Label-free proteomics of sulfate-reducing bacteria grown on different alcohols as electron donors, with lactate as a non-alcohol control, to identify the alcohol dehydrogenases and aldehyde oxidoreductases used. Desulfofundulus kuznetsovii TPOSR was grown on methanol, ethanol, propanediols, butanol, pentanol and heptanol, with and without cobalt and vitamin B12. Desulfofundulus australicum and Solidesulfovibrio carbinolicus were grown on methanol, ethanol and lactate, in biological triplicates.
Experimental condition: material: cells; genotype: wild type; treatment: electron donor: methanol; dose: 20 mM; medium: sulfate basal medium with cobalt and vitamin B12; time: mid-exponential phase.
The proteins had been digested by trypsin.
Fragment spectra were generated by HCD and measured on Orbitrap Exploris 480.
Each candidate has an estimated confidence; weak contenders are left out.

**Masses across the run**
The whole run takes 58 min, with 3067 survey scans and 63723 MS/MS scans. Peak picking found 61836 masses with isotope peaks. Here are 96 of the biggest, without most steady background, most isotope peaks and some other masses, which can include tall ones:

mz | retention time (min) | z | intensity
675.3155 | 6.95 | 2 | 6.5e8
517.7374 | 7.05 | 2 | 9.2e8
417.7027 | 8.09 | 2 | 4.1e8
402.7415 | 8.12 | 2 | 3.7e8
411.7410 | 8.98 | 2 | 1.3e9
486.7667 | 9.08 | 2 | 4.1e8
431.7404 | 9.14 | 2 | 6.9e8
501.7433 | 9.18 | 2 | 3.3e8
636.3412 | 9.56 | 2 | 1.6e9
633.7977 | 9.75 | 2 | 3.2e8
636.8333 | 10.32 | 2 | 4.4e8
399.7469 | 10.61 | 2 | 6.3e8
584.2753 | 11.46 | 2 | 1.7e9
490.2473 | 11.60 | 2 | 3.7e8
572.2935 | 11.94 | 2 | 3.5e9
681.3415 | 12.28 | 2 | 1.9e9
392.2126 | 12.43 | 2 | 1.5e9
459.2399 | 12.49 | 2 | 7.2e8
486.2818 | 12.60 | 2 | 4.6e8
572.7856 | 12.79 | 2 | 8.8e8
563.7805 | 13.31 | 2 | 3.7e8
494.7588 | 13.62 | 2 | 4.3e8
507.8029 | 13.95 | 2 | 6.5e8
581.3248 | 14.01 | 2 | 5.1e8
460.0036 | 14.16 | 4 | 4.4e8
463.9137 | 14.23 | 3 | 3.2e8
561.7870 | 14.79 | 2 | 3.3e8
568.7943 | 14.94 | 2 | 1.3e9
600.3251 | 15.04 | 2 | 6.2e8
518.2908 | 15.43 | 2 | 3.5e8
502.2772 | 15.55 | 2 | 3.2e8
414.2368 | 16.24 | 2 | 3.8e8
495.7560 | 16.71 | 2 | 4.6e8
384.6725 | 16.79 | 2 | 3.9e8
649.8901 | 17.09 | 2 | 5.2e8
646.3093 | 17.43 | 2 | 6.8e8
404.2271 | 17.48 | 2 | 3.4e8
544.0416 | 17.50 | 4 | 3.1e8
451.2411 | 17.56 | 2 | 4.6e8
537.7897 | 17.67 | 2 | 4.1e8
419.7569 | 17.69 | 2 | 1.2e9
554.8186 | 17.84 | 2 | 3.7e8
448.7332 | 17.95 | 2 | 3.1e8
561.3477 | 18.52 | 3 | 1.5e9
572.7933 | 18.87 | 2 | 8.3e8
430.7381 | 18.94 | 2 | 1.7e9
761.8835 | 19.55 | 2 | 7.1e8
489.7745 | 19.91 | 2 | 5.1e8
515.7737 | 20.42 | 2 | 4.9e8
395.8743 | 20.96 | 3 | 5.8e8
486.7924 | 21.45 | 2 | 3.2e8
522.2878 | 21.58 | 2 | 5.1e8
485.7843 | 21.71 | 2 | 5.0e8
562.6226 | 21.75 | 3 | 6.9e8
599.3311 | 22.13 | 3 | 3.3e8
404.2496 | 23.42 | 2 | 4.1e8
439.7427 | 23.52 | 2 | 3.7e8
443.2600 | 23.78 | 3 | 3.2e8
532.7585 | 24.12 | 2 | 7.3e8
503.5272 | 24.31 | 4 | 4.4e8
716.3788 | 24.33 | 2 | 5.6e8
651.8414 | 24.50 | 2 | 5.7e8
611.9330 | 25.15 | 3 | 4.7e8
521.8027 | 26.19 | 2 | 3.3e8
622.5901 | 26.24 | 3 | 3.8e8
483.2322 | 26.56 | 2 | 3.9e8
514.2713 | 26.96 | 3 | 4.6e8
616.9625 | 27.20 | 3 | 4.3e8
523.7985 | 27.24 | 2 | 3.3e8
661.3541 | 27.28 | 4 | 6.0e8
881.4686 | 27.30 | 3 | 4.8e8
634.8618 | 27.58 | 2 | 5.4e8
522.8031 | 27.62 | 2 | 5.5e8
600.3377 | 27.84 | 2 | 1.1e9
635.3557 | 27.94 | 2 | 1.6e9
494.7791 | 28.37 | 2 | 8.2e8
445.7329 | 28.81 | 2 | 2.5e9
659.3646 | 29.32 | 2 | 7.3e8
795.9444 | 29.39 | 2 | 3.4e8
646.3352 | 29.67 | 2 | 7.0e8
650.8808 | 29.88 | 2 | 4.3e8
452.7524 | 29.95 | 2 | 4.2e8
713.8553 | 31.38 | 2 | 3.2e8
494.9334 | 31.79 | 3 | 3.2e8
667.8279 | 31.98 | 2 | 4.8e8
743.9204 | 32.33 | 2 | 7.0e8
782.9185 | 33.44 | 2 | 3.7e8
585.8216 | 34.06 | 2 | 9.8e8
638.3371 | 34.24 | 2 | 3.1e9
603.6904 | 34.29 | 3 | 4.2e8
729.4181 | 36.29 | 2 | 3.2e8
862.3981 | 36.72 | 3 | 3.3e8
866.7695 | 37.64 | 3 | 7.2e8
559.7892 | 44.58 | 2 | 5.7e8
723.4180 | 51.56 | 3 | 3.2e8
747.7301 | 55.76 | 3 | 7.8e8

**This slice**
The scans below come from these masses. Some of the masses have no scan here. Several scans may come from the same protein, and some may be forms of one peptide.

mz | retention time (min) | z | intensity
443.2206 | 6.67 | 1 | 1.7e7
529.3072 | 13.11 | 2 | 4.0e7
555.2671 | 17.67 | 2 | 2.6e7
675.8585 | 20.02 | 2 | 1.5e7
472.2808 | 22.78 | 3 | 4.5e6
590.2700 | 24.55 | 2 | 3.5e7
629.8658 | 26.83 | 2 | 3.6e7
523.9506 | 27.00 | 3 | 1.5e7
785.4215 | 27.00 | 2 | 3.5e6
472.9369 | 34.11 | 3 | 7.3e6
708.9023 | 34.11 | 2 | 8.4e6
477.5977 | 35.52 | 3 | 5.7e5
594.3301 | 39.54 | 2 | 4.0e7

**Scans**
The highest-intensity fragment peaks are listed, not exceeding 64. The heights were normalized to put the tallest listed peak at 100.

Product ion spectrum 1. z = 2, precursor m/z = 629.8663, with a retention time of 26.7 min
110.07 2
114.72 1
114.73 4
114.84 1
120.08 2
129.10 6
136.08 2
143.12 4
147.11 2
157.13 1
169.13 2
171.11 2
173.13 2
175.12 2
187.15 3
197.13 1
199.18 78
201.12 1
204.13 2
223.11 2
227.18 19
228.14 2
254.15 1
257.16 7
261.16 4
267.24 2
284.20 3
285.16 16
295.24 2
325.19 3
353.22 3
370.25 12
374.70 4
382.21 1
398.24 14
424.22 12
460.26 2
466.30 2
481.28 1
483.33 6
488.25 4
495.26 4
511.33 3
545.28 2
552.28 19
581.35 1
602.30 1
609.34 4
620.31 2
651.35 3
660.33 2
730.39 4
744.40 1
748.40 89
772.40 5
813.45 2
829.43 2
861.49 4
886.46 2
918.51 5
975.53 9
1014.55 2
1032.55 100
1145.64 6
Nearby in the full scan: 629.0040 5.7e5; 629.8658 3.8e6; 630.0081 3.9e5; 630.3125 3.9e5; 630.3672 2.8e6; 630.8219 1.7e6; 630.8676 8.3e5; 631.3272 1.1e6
Candidate peptides:
1. IIGGGLPVGAYGGK	99%
Protein: Glutamate-1-semialdehyde 2,1-aminomutase (hemL, A0A4P6HX69, Solidesulfovibrio carbinolicus)
Peaks accounted for:
129.10 y1-H2O
136.08 immonium Y
143.12 int. IG-CO
147.11 y1
169.13 int. PV-CO
171.11 int. IG
197.13 int. PV
199.18 a2
204.13 y2
227.18 b2
228.14 int. IGG
254.15 int. PVG
261.16 y3
284.20 b3
285.16 int. IGGG
325.19 int. GGLP
370.25 a5
374.70 y8^2
398.24 b5
424.22 y4
483.33 a6
488.25 int. PVGAY
495.26 y5
511.33 b6
545.28 int. PVGAYG
552.28 y6
651.35 y7
748.40 y8
861.49 y9
918.51 y10
975.53 y11
1032.55 y12
1145.64 y13

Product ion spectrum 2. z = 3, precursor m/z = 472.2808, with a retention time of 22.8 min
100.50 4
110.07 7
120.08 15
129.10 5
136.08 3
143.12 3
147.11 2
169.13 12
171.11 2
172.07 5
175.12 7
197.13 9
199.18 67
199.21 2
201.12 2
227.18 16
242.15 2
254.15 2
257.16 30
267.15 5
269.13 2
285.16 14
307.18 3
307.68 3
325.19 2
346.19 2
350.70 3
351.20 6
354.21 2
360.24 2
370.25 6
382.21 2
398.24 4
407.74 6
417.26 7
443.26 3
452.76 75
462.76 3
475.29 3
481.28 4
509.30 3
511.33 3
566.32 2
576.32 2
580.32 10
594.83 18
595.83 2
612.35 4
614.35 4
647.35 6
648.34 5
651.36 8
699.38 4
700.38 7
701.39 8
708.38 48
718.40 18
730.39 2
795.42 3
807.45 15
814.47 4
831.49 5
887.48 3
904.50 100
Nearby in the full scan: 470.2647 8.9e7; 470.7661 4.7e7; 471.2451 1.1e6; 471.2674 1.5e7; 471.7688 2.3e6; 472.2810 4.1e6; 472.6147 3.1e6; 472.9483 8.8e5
Compared with scan 1, the neutral mass is about 156.10 Da heavier. Shared peaks include that scan's b2, b5 and b6. Moved by the same mass: scan 1's y2 to 360.24 (y3 here), y3 to 417.26 (y4 here), y4 to 580.32 (y5 here), y5 to 651.36 (y6 here), y6 to 708.38 (y7 here).
Candidate peptides:
1. IIGGGLPVGAYGGKR	99%
Protein: Glutamate-1-semialdehyde 2,1-aminomutase (hemL, A0A4P6HX69, Solidesulfovibrio carbinolicus)
Peaks accounted for:
136.08 immonium Y
143.12 int. IG-CO
169.13 int. PV-CO
171.11 int. IG
172.07 int. GGG
175.12 y1
197.13 int. PV
199.18 a2
227.18 b2
254.15 int. PVG
285.16 int. IGGG
325.19 int. GGLP
346.19 y7-NH3^2
360.24 y3
370.25 a5
398.24 b5
417.26 y4
452.76 y9^2
509.30 y10^2
511.33 b6
566.32 y12^2
580.32 y5
594.83 y13^2
612.35 b14-NH3^2
651.36 y6
708.38 y7
807.45 y8
887.48 y9-NH3
904.50 y9

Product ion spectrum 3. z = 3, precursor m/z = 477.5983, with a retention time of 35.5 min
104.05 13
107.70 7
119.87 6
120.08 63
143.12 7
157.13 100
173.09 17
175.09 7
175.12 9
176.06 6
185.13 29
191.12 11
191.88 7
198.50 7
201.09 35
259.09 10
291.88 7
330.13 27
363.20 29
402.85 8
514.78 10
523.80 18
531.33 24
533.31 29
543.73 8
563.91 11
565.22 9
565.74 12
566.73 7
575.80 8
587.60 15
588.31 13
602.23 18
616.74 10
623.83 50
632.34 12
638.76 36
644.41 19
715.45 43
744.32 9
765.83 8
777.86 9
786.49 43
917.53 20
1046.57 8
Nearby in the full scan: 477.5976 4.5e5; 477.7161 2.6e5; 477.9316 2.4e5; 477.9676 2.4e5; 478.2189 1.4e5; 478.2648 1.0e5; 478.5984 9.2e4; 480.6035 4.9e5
Candidate peptides:
1. ALAEEMAAILRDK	99%
Protein: Glutamate-1-semialdehyde 2,1-aminomutase (hemL, A0A4P6HX69, Solidesulfovibrio carbinolicus)
Peaks accounted for:
104.05 immonium M
157.13 a2
173.09 int. AE-CO
185.13 b2
201.09 int. AE
259.09 int. EE
330.13 int. AEE
514.78 y9-H2O^2
523.80 y9^2
531.33 y4
588.31 y10^2
623.83 y11^2
644.41 y5
715.45 y6
786.49 y7
917.53 y8
1046.57 y9

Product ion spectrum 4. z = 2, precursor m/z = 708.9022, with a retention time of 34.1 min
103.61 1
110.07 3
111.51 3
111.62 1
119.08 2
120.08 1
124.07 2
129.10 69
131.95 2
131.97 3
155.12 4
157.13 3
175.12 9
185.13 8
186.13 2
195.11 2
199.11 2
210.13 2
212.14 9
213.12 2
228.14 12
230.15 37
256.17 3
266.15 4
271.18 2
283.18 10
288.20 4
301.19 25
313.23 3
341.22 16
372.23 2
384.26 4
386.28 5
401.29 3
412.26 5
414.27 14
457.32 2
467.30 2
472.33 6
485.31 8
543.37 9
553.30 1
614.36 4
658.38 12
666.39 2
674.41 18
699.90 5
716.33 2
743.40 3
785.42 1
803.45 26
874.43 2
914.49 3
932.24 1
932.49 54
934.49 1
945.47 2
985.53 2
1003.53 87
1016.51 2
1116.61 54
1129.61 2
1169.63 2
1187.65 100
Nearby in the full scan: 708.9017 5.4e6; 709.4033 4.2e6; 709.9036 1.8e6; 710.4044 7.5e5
Candidate peptides:
1. TKALAEEMAAILR	99%
Protein: Glutamate-1-semialdehyde 2,1-aminomutase (hemL, A0A4P6HX69, Solidesulfovibrio carbinolicus)
Peaks accounted for:
157.13 int. AL-CO
175.12 y1
185.13 int. AL
212.14 b2-H2O
213.12 b2-NH3
230.15 b2
256.17 int. ALA
271.18 y2-NH3
283.18 b3-H2O
288.20 y2
301.19 b3
313.23 int. KAL
384.26 y3-NH3
386.28 a4
401.29 y3
414.27 b4
457.32 a5
467.30 b5-H2O
472.33 y4
485.31 b5
543.37 y5
614.36 b6
658.38 y12^2
674.41 y6
699.90 parent-H2O^2
743.40 b7
803.45 y7
914.49 y8-H2O
932.49 y8
945.47 b9
1003.53 y9
1016.51 b10
1116.61 y10
1169.63 y11-H2O
1187.65 y11

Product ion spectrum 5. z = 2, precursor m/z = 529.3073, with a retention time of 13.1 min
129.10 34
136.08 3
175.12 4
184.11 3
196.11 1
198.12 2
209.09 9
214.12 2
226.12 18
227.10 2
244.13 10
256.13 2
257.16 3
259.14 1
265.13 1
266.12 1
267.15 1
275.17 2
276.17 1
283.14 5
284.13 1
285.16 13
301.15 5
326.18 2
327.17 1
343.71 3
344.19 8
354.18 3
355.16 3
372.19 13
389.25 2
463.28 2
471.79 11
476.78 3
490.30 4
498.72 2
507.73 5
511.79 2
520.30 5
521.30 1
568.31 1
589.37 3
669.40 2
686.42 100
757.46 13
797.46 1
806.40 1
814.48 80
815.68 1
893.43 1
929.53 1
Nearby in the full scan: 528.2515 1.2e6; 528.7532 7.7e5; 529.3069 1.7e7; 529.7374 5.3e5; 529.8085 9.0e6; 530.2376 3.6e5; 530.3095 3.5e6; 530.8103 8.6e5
Candidate peptides:
1. DKGAPVTLTR	99%
Protein: Glutamate-1-semialdehyde 2,1-aminomutase (hemL, A0A4P6HX69, Solidesulfovibrio carbinolicus)
Peaks accounted for:
175.12 y1
226.12 b2-H2O
227.10 b2-NH3
244.13 b2
257.16 int. KGA
259.14 y2-NH3
276.17 y2
283.14 b3-H2O
284.13 b3-NH3
301.15 b3
326.18 b7-H2O^2
343.71 y6^2
344.19 a4
354.18 b4-H2O
355.16 b4-NH3
372.19 b4
389.25 y3
463.28 y9-NH3^2
471.79 y9^2
490.30 y4
520.30 parent-H2O^2
568.31 b6
589.37 y5
669.40 y6-NH3
686.42 y6
757.46 y7
797.46 y8-NH3
814.48 y8

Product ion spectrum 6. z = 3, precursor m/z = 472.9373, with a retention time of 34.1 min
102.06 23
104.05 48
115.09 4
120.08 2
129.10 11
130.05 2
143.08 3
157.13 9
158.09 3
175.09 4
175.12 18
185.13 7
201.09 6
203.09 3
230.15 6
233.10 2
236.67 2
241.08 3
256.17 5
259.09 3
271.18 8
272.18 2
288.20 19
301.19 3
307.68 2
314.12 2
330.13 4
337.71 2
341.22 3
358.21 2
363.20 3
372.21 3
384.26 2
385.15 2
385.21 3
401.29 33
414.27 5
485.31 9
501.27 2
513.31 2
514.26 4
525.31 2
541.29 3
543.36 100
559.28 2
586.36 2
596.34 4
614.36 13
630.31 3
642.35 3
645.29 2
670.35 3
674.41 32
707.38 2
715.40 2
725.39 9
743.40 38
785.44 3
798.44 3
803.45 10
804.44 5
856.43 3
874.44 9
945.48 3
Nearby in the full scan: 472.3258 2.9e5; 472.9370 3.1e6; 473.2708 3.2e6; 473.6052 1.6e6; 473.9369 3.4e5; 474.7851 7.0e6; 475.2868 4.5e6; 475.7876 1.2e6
The same neutral mass as scan 4, in a different charge state and at about the same time. Recurring here: that scan's b7, b9, y1, y2, y3, y5, y6 and y7.
Candidate peptides:
1. TKALAEEMAAILR	99%
Protein: Glutamate-1-semialdehyde 2,1-aminomutase (hemL, A0A4P6HX69, Solidesulfovibrio carbinolicus)
Peaks accounted for:
102.06 immonium E
104.05 immonium M
115.09 int. AA-CO
143.08 int. AA
157.13 int. AL-CO
158.09 y1-NH3
175.09 int. MA-CO
175.12 y1
185.13 int. AL
201.09 int. AE
203.09 int. MA
230.15 b2
236.67 y4^2
241.08 int. EE-H2O
256.17 int. ALA
259.09 int. EE
271.18 y2-NH3
272.18 y5^2
288.20 y2
301.19 b3
307.68 b6^2
330.13 int. AEE
337.71 y6^2
363.20 b7-H2O^2
372.21 b7^2
384.26 y3-NH3
385.21 int. ALAE
401.29 y3
414.27 b4
485.31 b5
543.36 y5
586.36 a6
596.34 b6-H2O
614.36 b6
674.41 y6
715.40 a7
725.39 b7-H2O
743.40 b7
785.44 y7-H2O
803.45 y7
856.43 b8-H2O
874.44 b8
945.48 b9

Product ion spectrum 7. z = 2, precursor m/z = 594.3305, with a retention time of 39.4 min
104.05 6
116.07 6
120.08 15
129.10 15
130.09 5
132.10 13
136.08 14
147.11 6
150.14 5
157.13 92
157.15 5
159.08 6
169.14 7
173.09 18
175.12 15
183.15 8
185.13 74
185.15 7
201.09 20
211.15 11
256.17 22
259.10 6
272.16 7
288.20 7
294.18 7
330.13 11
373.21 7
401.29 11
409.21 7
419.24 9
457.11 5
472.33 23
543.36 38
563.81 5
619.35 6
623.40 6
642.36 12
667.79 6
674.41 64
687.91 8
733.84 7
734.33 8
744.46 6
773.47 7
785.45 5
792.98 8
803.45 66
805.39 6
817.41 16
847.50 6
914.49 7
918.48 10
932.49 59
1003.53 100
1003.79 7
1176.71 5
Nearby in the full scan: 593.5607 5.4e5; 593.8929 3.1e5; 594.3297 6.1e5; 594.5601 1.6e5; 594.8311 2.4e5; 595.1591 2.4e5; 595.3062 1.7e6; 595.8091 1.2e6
Relative to scan 4, the neutral mass is about 229.14 Da lighter. The peaks in common include scan 4's y2, y3, y4, y5, y6, y7, y8 and y9. Shifted by that mass: that scan's b4 to 185.13 (b2 here), b5 to 256.17 (b3 here).
Candidate peptides:
1. ALAEEMAAILR	99%
Protein: Glutamate-1-semialdehyde 2,1-aminomutase (hemL, A0A4P6HX69, Solidesulfovibrio carbinolicus)
Peaks accounted for:
104.05 immonium M
157.13 a2
173.09 int. AE-CO
175.12 y1
185.13 b2
201.09 int. AE
256.17 b3
259.10 int. EE
288.20 y2
330.13 int. AEE
401.29 y3
472.33 y4
543.36 y5
674.41 y6
785.45 y7-H2O
803.45 y7
914.49 y8-H2O
932.49 y8
1003.53 y9
Probably co-isolated: SALTPWDPFR (2+, m/z 595.31): b2 159.08, b3 272.16, b4 373.21, y3 419.24, y6 817.41

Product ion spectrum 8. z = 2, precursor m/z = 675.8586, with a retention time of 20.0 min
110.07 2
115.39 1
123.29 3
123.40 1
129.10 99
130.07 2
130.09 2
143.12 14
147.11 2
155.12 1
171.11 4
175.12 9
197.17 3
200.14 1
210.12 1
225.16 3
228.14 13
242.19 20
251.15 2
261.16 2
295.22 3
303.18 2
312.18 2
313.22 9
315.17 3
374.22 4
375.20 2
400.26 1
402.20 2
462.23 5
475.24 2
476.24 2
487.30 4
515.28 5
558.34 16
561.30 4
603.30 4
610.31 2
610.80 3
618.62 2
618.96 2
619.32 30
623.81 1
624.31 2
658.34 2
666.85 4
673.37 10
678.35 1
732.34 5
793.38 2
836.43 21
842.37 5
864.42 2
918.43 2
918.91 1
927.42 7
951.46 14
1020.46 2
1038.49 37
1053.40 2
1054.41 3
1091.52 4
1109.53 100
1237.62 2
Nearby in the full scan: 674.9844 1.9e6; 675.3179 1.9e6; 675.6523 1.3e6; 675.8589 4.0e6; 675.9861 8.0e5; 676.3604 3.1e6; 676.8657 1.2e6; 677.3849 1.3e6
Candidate peptides:
1. LKASDYDALAQR	99%
Protein: Glutamate-1-semialdehyde 2,1-aminomutase (hemL, A0A4P6HX69, Solidesulfovibrio carbinolicus)
Peaks accounted for:
175.12 y1
200.14 int. KA
225.16 b2-NH3
242.19 b2
295.22 b3-H2O
303.18 y2
313.22 b3
374.22 y3
400.26 b4
402.20 int. KASD
487.30 y4
515.28 b5
558.34 y5
610.31 y11-H2O^2
610.80 y11-NH3^2
619.32 y11^2
666.85 parent-H2O^2
673.37 y6
678.35 b6
793.38 b7
836.43 y7
864.42 b8
951.46 y8
1038.49 y9
1091.52 y10-H2O
1109.53 y10
1237.62 y11

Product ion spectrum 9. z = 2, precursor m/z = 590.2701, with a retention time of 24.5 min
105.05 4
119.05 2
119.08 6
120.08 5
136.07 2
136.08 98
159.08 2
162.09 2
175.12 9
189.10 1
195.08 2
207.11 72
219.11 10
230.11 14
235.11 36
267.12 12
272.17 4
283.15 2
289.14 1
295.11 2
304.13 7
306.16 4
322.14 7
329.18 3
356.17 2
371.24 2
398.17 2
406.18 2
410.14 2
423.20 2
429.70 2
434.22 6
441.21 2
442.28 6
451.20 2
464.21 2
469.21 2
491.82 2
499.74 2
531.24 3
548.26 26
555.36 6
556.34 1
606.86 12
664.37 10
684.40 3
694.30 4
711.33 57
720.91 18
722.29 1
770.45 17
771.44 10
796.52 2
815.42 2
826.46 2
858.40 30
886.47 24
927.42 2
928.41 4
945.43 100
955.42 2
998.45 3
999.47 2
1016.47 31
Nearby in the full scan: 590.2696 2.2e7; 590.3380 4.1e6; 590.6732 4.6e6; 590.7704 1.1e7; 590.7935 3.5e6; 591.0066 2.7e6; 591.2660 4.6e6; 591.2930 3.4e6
Candidate peptides:
1. YASFYNQMR	99%
Protein: Glutamate-1-semialdehyde 2,1-aminomutase (hemL, A0A4P6HX69, Solidesulfovibrio carbinolicus)
Peaks accounted for:
120.08 immonium F
136.08 immonium Y
159.08 int. AS
175.12 y1
207.11 a2
235.11 b2
289.14 y2-NH3
304.13 b3-H2O
306.16 y2
322.14 b3
356.17 y5^2
398.17 int. SFY
429.70 y6^2
434.22 y3
441.21 a4
451.20 b4-H2O
464.21 y7-H2O^2
469.21 b4
499.74 y8-H2O^2
531.24 y4-NH3
548.26 y4
694.30 y5-NH3
711.33 y5
858.40 y6
927.42 y7-H2O
928.41 y7-NH3
945.43 y7
998.45 y8-H2O
1016.47 y8
Probably co-isolated: YMDSEIAVPR (2+, m/z 590.79): y2 272.17, b2 295.11, y3 371.24, b3 410.14, y4 442.28, y5 555.36, y6 684.40, y7 771.44, y8 886.47

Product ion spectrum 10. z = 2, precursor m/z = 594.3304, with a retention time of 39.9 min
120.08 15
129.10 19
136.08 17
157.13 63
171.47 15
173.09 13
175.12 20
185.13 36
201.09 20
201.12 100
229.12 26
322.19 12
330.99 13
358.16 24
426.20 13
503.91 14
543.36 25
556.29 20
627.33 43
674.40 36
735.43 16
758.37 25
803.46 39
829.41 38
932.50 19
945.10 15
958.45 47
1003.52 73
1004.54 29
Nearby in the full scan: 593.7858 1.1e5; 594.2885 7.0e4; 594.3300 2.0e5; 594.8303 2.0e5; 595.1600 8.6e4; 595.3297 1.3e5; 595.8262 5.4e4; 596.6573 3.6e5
Same precursor as scan 7. Recurring here: scan 7's b2, y1, y5, y6, y7, y8 and y9.
Candidate peptides:
1. ALAEEMAAILR	99%
Protein: Glutamate-1-semialdehyde 2,1-aminomutase (hemL, A0A4P6HX69, Solidesulfovibrio carbinolicus)
Peaks accounted for:
157.13 a2
175.12 y1
185.13 b2
543.36 y5
674.40 y6
803.46 y7
932.50 y8
1003.52 y9

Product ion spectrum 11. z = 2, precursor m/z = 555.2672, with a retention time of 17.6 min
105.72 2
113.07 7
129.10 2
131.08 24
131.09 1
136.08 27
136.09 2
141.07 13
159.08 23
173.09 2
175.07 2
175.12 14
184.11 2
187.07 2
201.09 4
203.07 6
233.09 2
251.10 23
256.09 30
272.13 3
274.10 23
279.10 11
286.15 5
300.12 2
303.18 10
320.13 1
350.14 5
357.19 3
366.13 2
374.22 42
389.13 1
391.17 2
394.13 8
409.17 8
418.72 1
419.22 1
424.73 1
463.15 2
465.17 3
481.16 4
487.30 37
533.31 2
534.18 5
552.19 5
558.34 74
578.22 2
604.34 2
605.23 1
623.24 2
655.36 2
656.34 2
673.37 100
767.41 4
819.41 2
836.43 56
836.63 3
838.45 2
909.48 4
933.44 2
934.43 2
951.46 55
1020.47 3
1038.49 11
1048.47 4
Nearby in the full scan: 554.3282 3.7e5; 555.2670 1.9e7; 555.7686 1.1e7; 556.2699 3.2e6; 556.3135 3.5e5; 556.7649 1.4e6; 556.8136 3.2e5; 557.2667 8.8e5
Compared with scan 8, this peptide measures about 241.18 Da lighter. Recurring here: scan 8's y2, y3, y4, y5, y6, y7, y8 and y9. Shifted by that mass: that scan's b4 to 159.08 (b2 here), b5 to 274.10 (b3 here), b7 to 552.19 (b5 here), b8 to 623.24 (b6 here).
Candidate peptides:
1. ASDYDALAQR	99%
Protein: Glutamate-1-semialdehyde 2,1-aminomutase (hemL, A0A4P6HX69, Solidesulfovibrio carbinolicus)
Peaks accounted for:
131.08 a2
136.08 immonium Y
141.07 b2-H2O
159.08 b2
175.07 int. SD-CO
175.12 y1
187.07 int. DA
203.07 int. SD
251.10 int. DY-CO
256.09 b3-H2O
274.10 b3
279.10 int. DY
286.15 y2-NH3
303.18 y2
350.14 int. YDA
357.19 y3-NH3
366.13 int. SDY
374.22 y3
394.13 int. DYD
418.72 y7^2
419.22 y7^2+i
465.17 int. DYDA
481.16 int. SDYD
487.30 y4
534.18 b5-H2O
552.19 b5
558.34 y5
605.23 b6-H2O
623.24 b6
655.36 y6-H2O
656.34 y6-NH3
673.37 y6
819.41 y7-NH3
836.43 y7
933.44 y8-H2O
934.43 y8-NH3
951.46 y8
1020.47 y9-H2O
1038.49 y9

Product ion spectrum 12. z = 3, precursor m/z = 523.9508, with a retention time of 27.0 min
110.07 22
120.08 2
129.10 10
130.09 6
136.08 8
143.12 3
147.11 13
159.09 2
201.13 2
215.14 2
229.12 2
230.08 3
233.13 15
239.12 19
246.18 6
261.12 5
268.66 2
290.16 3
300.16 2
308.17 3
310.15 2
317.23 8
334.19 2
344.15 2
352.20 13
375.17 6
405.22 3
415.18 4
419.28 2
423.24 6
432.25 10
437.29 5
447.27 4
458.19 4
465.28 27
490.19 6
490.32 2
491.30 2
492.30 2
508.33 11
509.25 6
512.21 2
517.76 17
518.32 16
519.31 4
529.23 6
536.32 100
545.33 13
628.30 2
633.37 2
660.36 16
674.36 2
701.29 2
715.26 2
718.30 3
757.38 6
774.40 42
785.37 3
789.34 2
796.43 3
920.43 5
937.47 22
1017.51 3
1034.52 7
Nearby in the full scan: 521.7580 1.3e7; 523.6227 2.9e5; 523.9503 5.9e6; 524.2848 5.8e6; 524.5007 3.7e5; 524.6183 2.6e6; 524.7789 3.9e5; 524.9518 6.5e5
Candidate peptides:
1. HTLLAPYNDLDAVK	99%
Protein: Glutamate-1-semialdehyde 2,1-aminomutase (hemL, A0A4P6HX69, Solidesulfovibrio carbinolicus)
Peaks accounted for:
110.07 immonium H
129.10 y1-H2O
130.09 y1-NH3
136.08 immonium Y
147.11 y1
201.13 int. DL-CO
215.14 int. TL
229.12 int. DL
230.08 int. ND
233.13 int. PY-CO
239.12 b2
246.18 y2
261.12 int. PY
268.66 b5^2
300.16 int. LDA
334.19 b3-H2O
344.15 int. DLD
352.20 b3
375.17 int. PYN
415.18 int. DLDA
432.25 y4
437.29 a4
447.27 b4-H2O
458.19 int. NDLD
465.28 b4
490.19 int. PYND
508.33 a5
509.25 y9-NH3^2
517.76 y9^2
536.32 b5
545.33 y5
633.37 b6
660.36 y6
718.30 int. PYNDLD
757.38 y7-NH3
774.40 y7
796.43 b7
920.43 y8-NH3
937.47 y8
1034.52 y9

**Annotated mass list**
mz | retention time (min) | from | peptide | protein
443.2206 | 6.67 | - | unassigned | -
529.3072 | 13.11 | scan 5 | DKGAPVTLTR | hemL
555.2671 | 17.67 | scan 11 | ASDYDALAQR | hemL
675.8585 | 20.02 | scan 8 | LKASDYDALAQR | hemL
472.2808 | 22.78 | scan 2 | IIGGGLPVGAYGGKR | hemL
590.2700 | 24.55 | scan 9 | YASFYNQMR | hemL
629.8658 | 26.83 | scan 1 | IIGGGLPVGAYGGK | hemL
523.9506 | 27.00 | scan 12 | HTLLAPYNDLDAVK | hemL
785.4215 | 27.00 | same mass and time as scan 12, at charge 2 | HTLLAPYNDLDAVK | hemL
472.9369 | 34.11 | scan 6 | TKALAEEMAAILR | hemL
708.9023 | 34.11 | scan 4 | TKALAEEMAAILR | hemL
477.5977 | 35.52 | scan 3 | ALAEEMAAILRDK | hemL
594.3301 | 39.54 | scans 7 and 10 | ALAEEMAAILR | hemL

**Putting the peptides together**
- Scans 1, 2, 3, 4, 5, 6, 7, 8, 9, 10, 11 and 12: 10 peptides of Glutamate-1-semialdehyde 2,1-aminomutase (hemL, A0A4P6HX69, Solidesulfovibrio carbinolicus). These scans cover residues 175-188, 265-279, 314-348 and 376-384 of its 421 residues.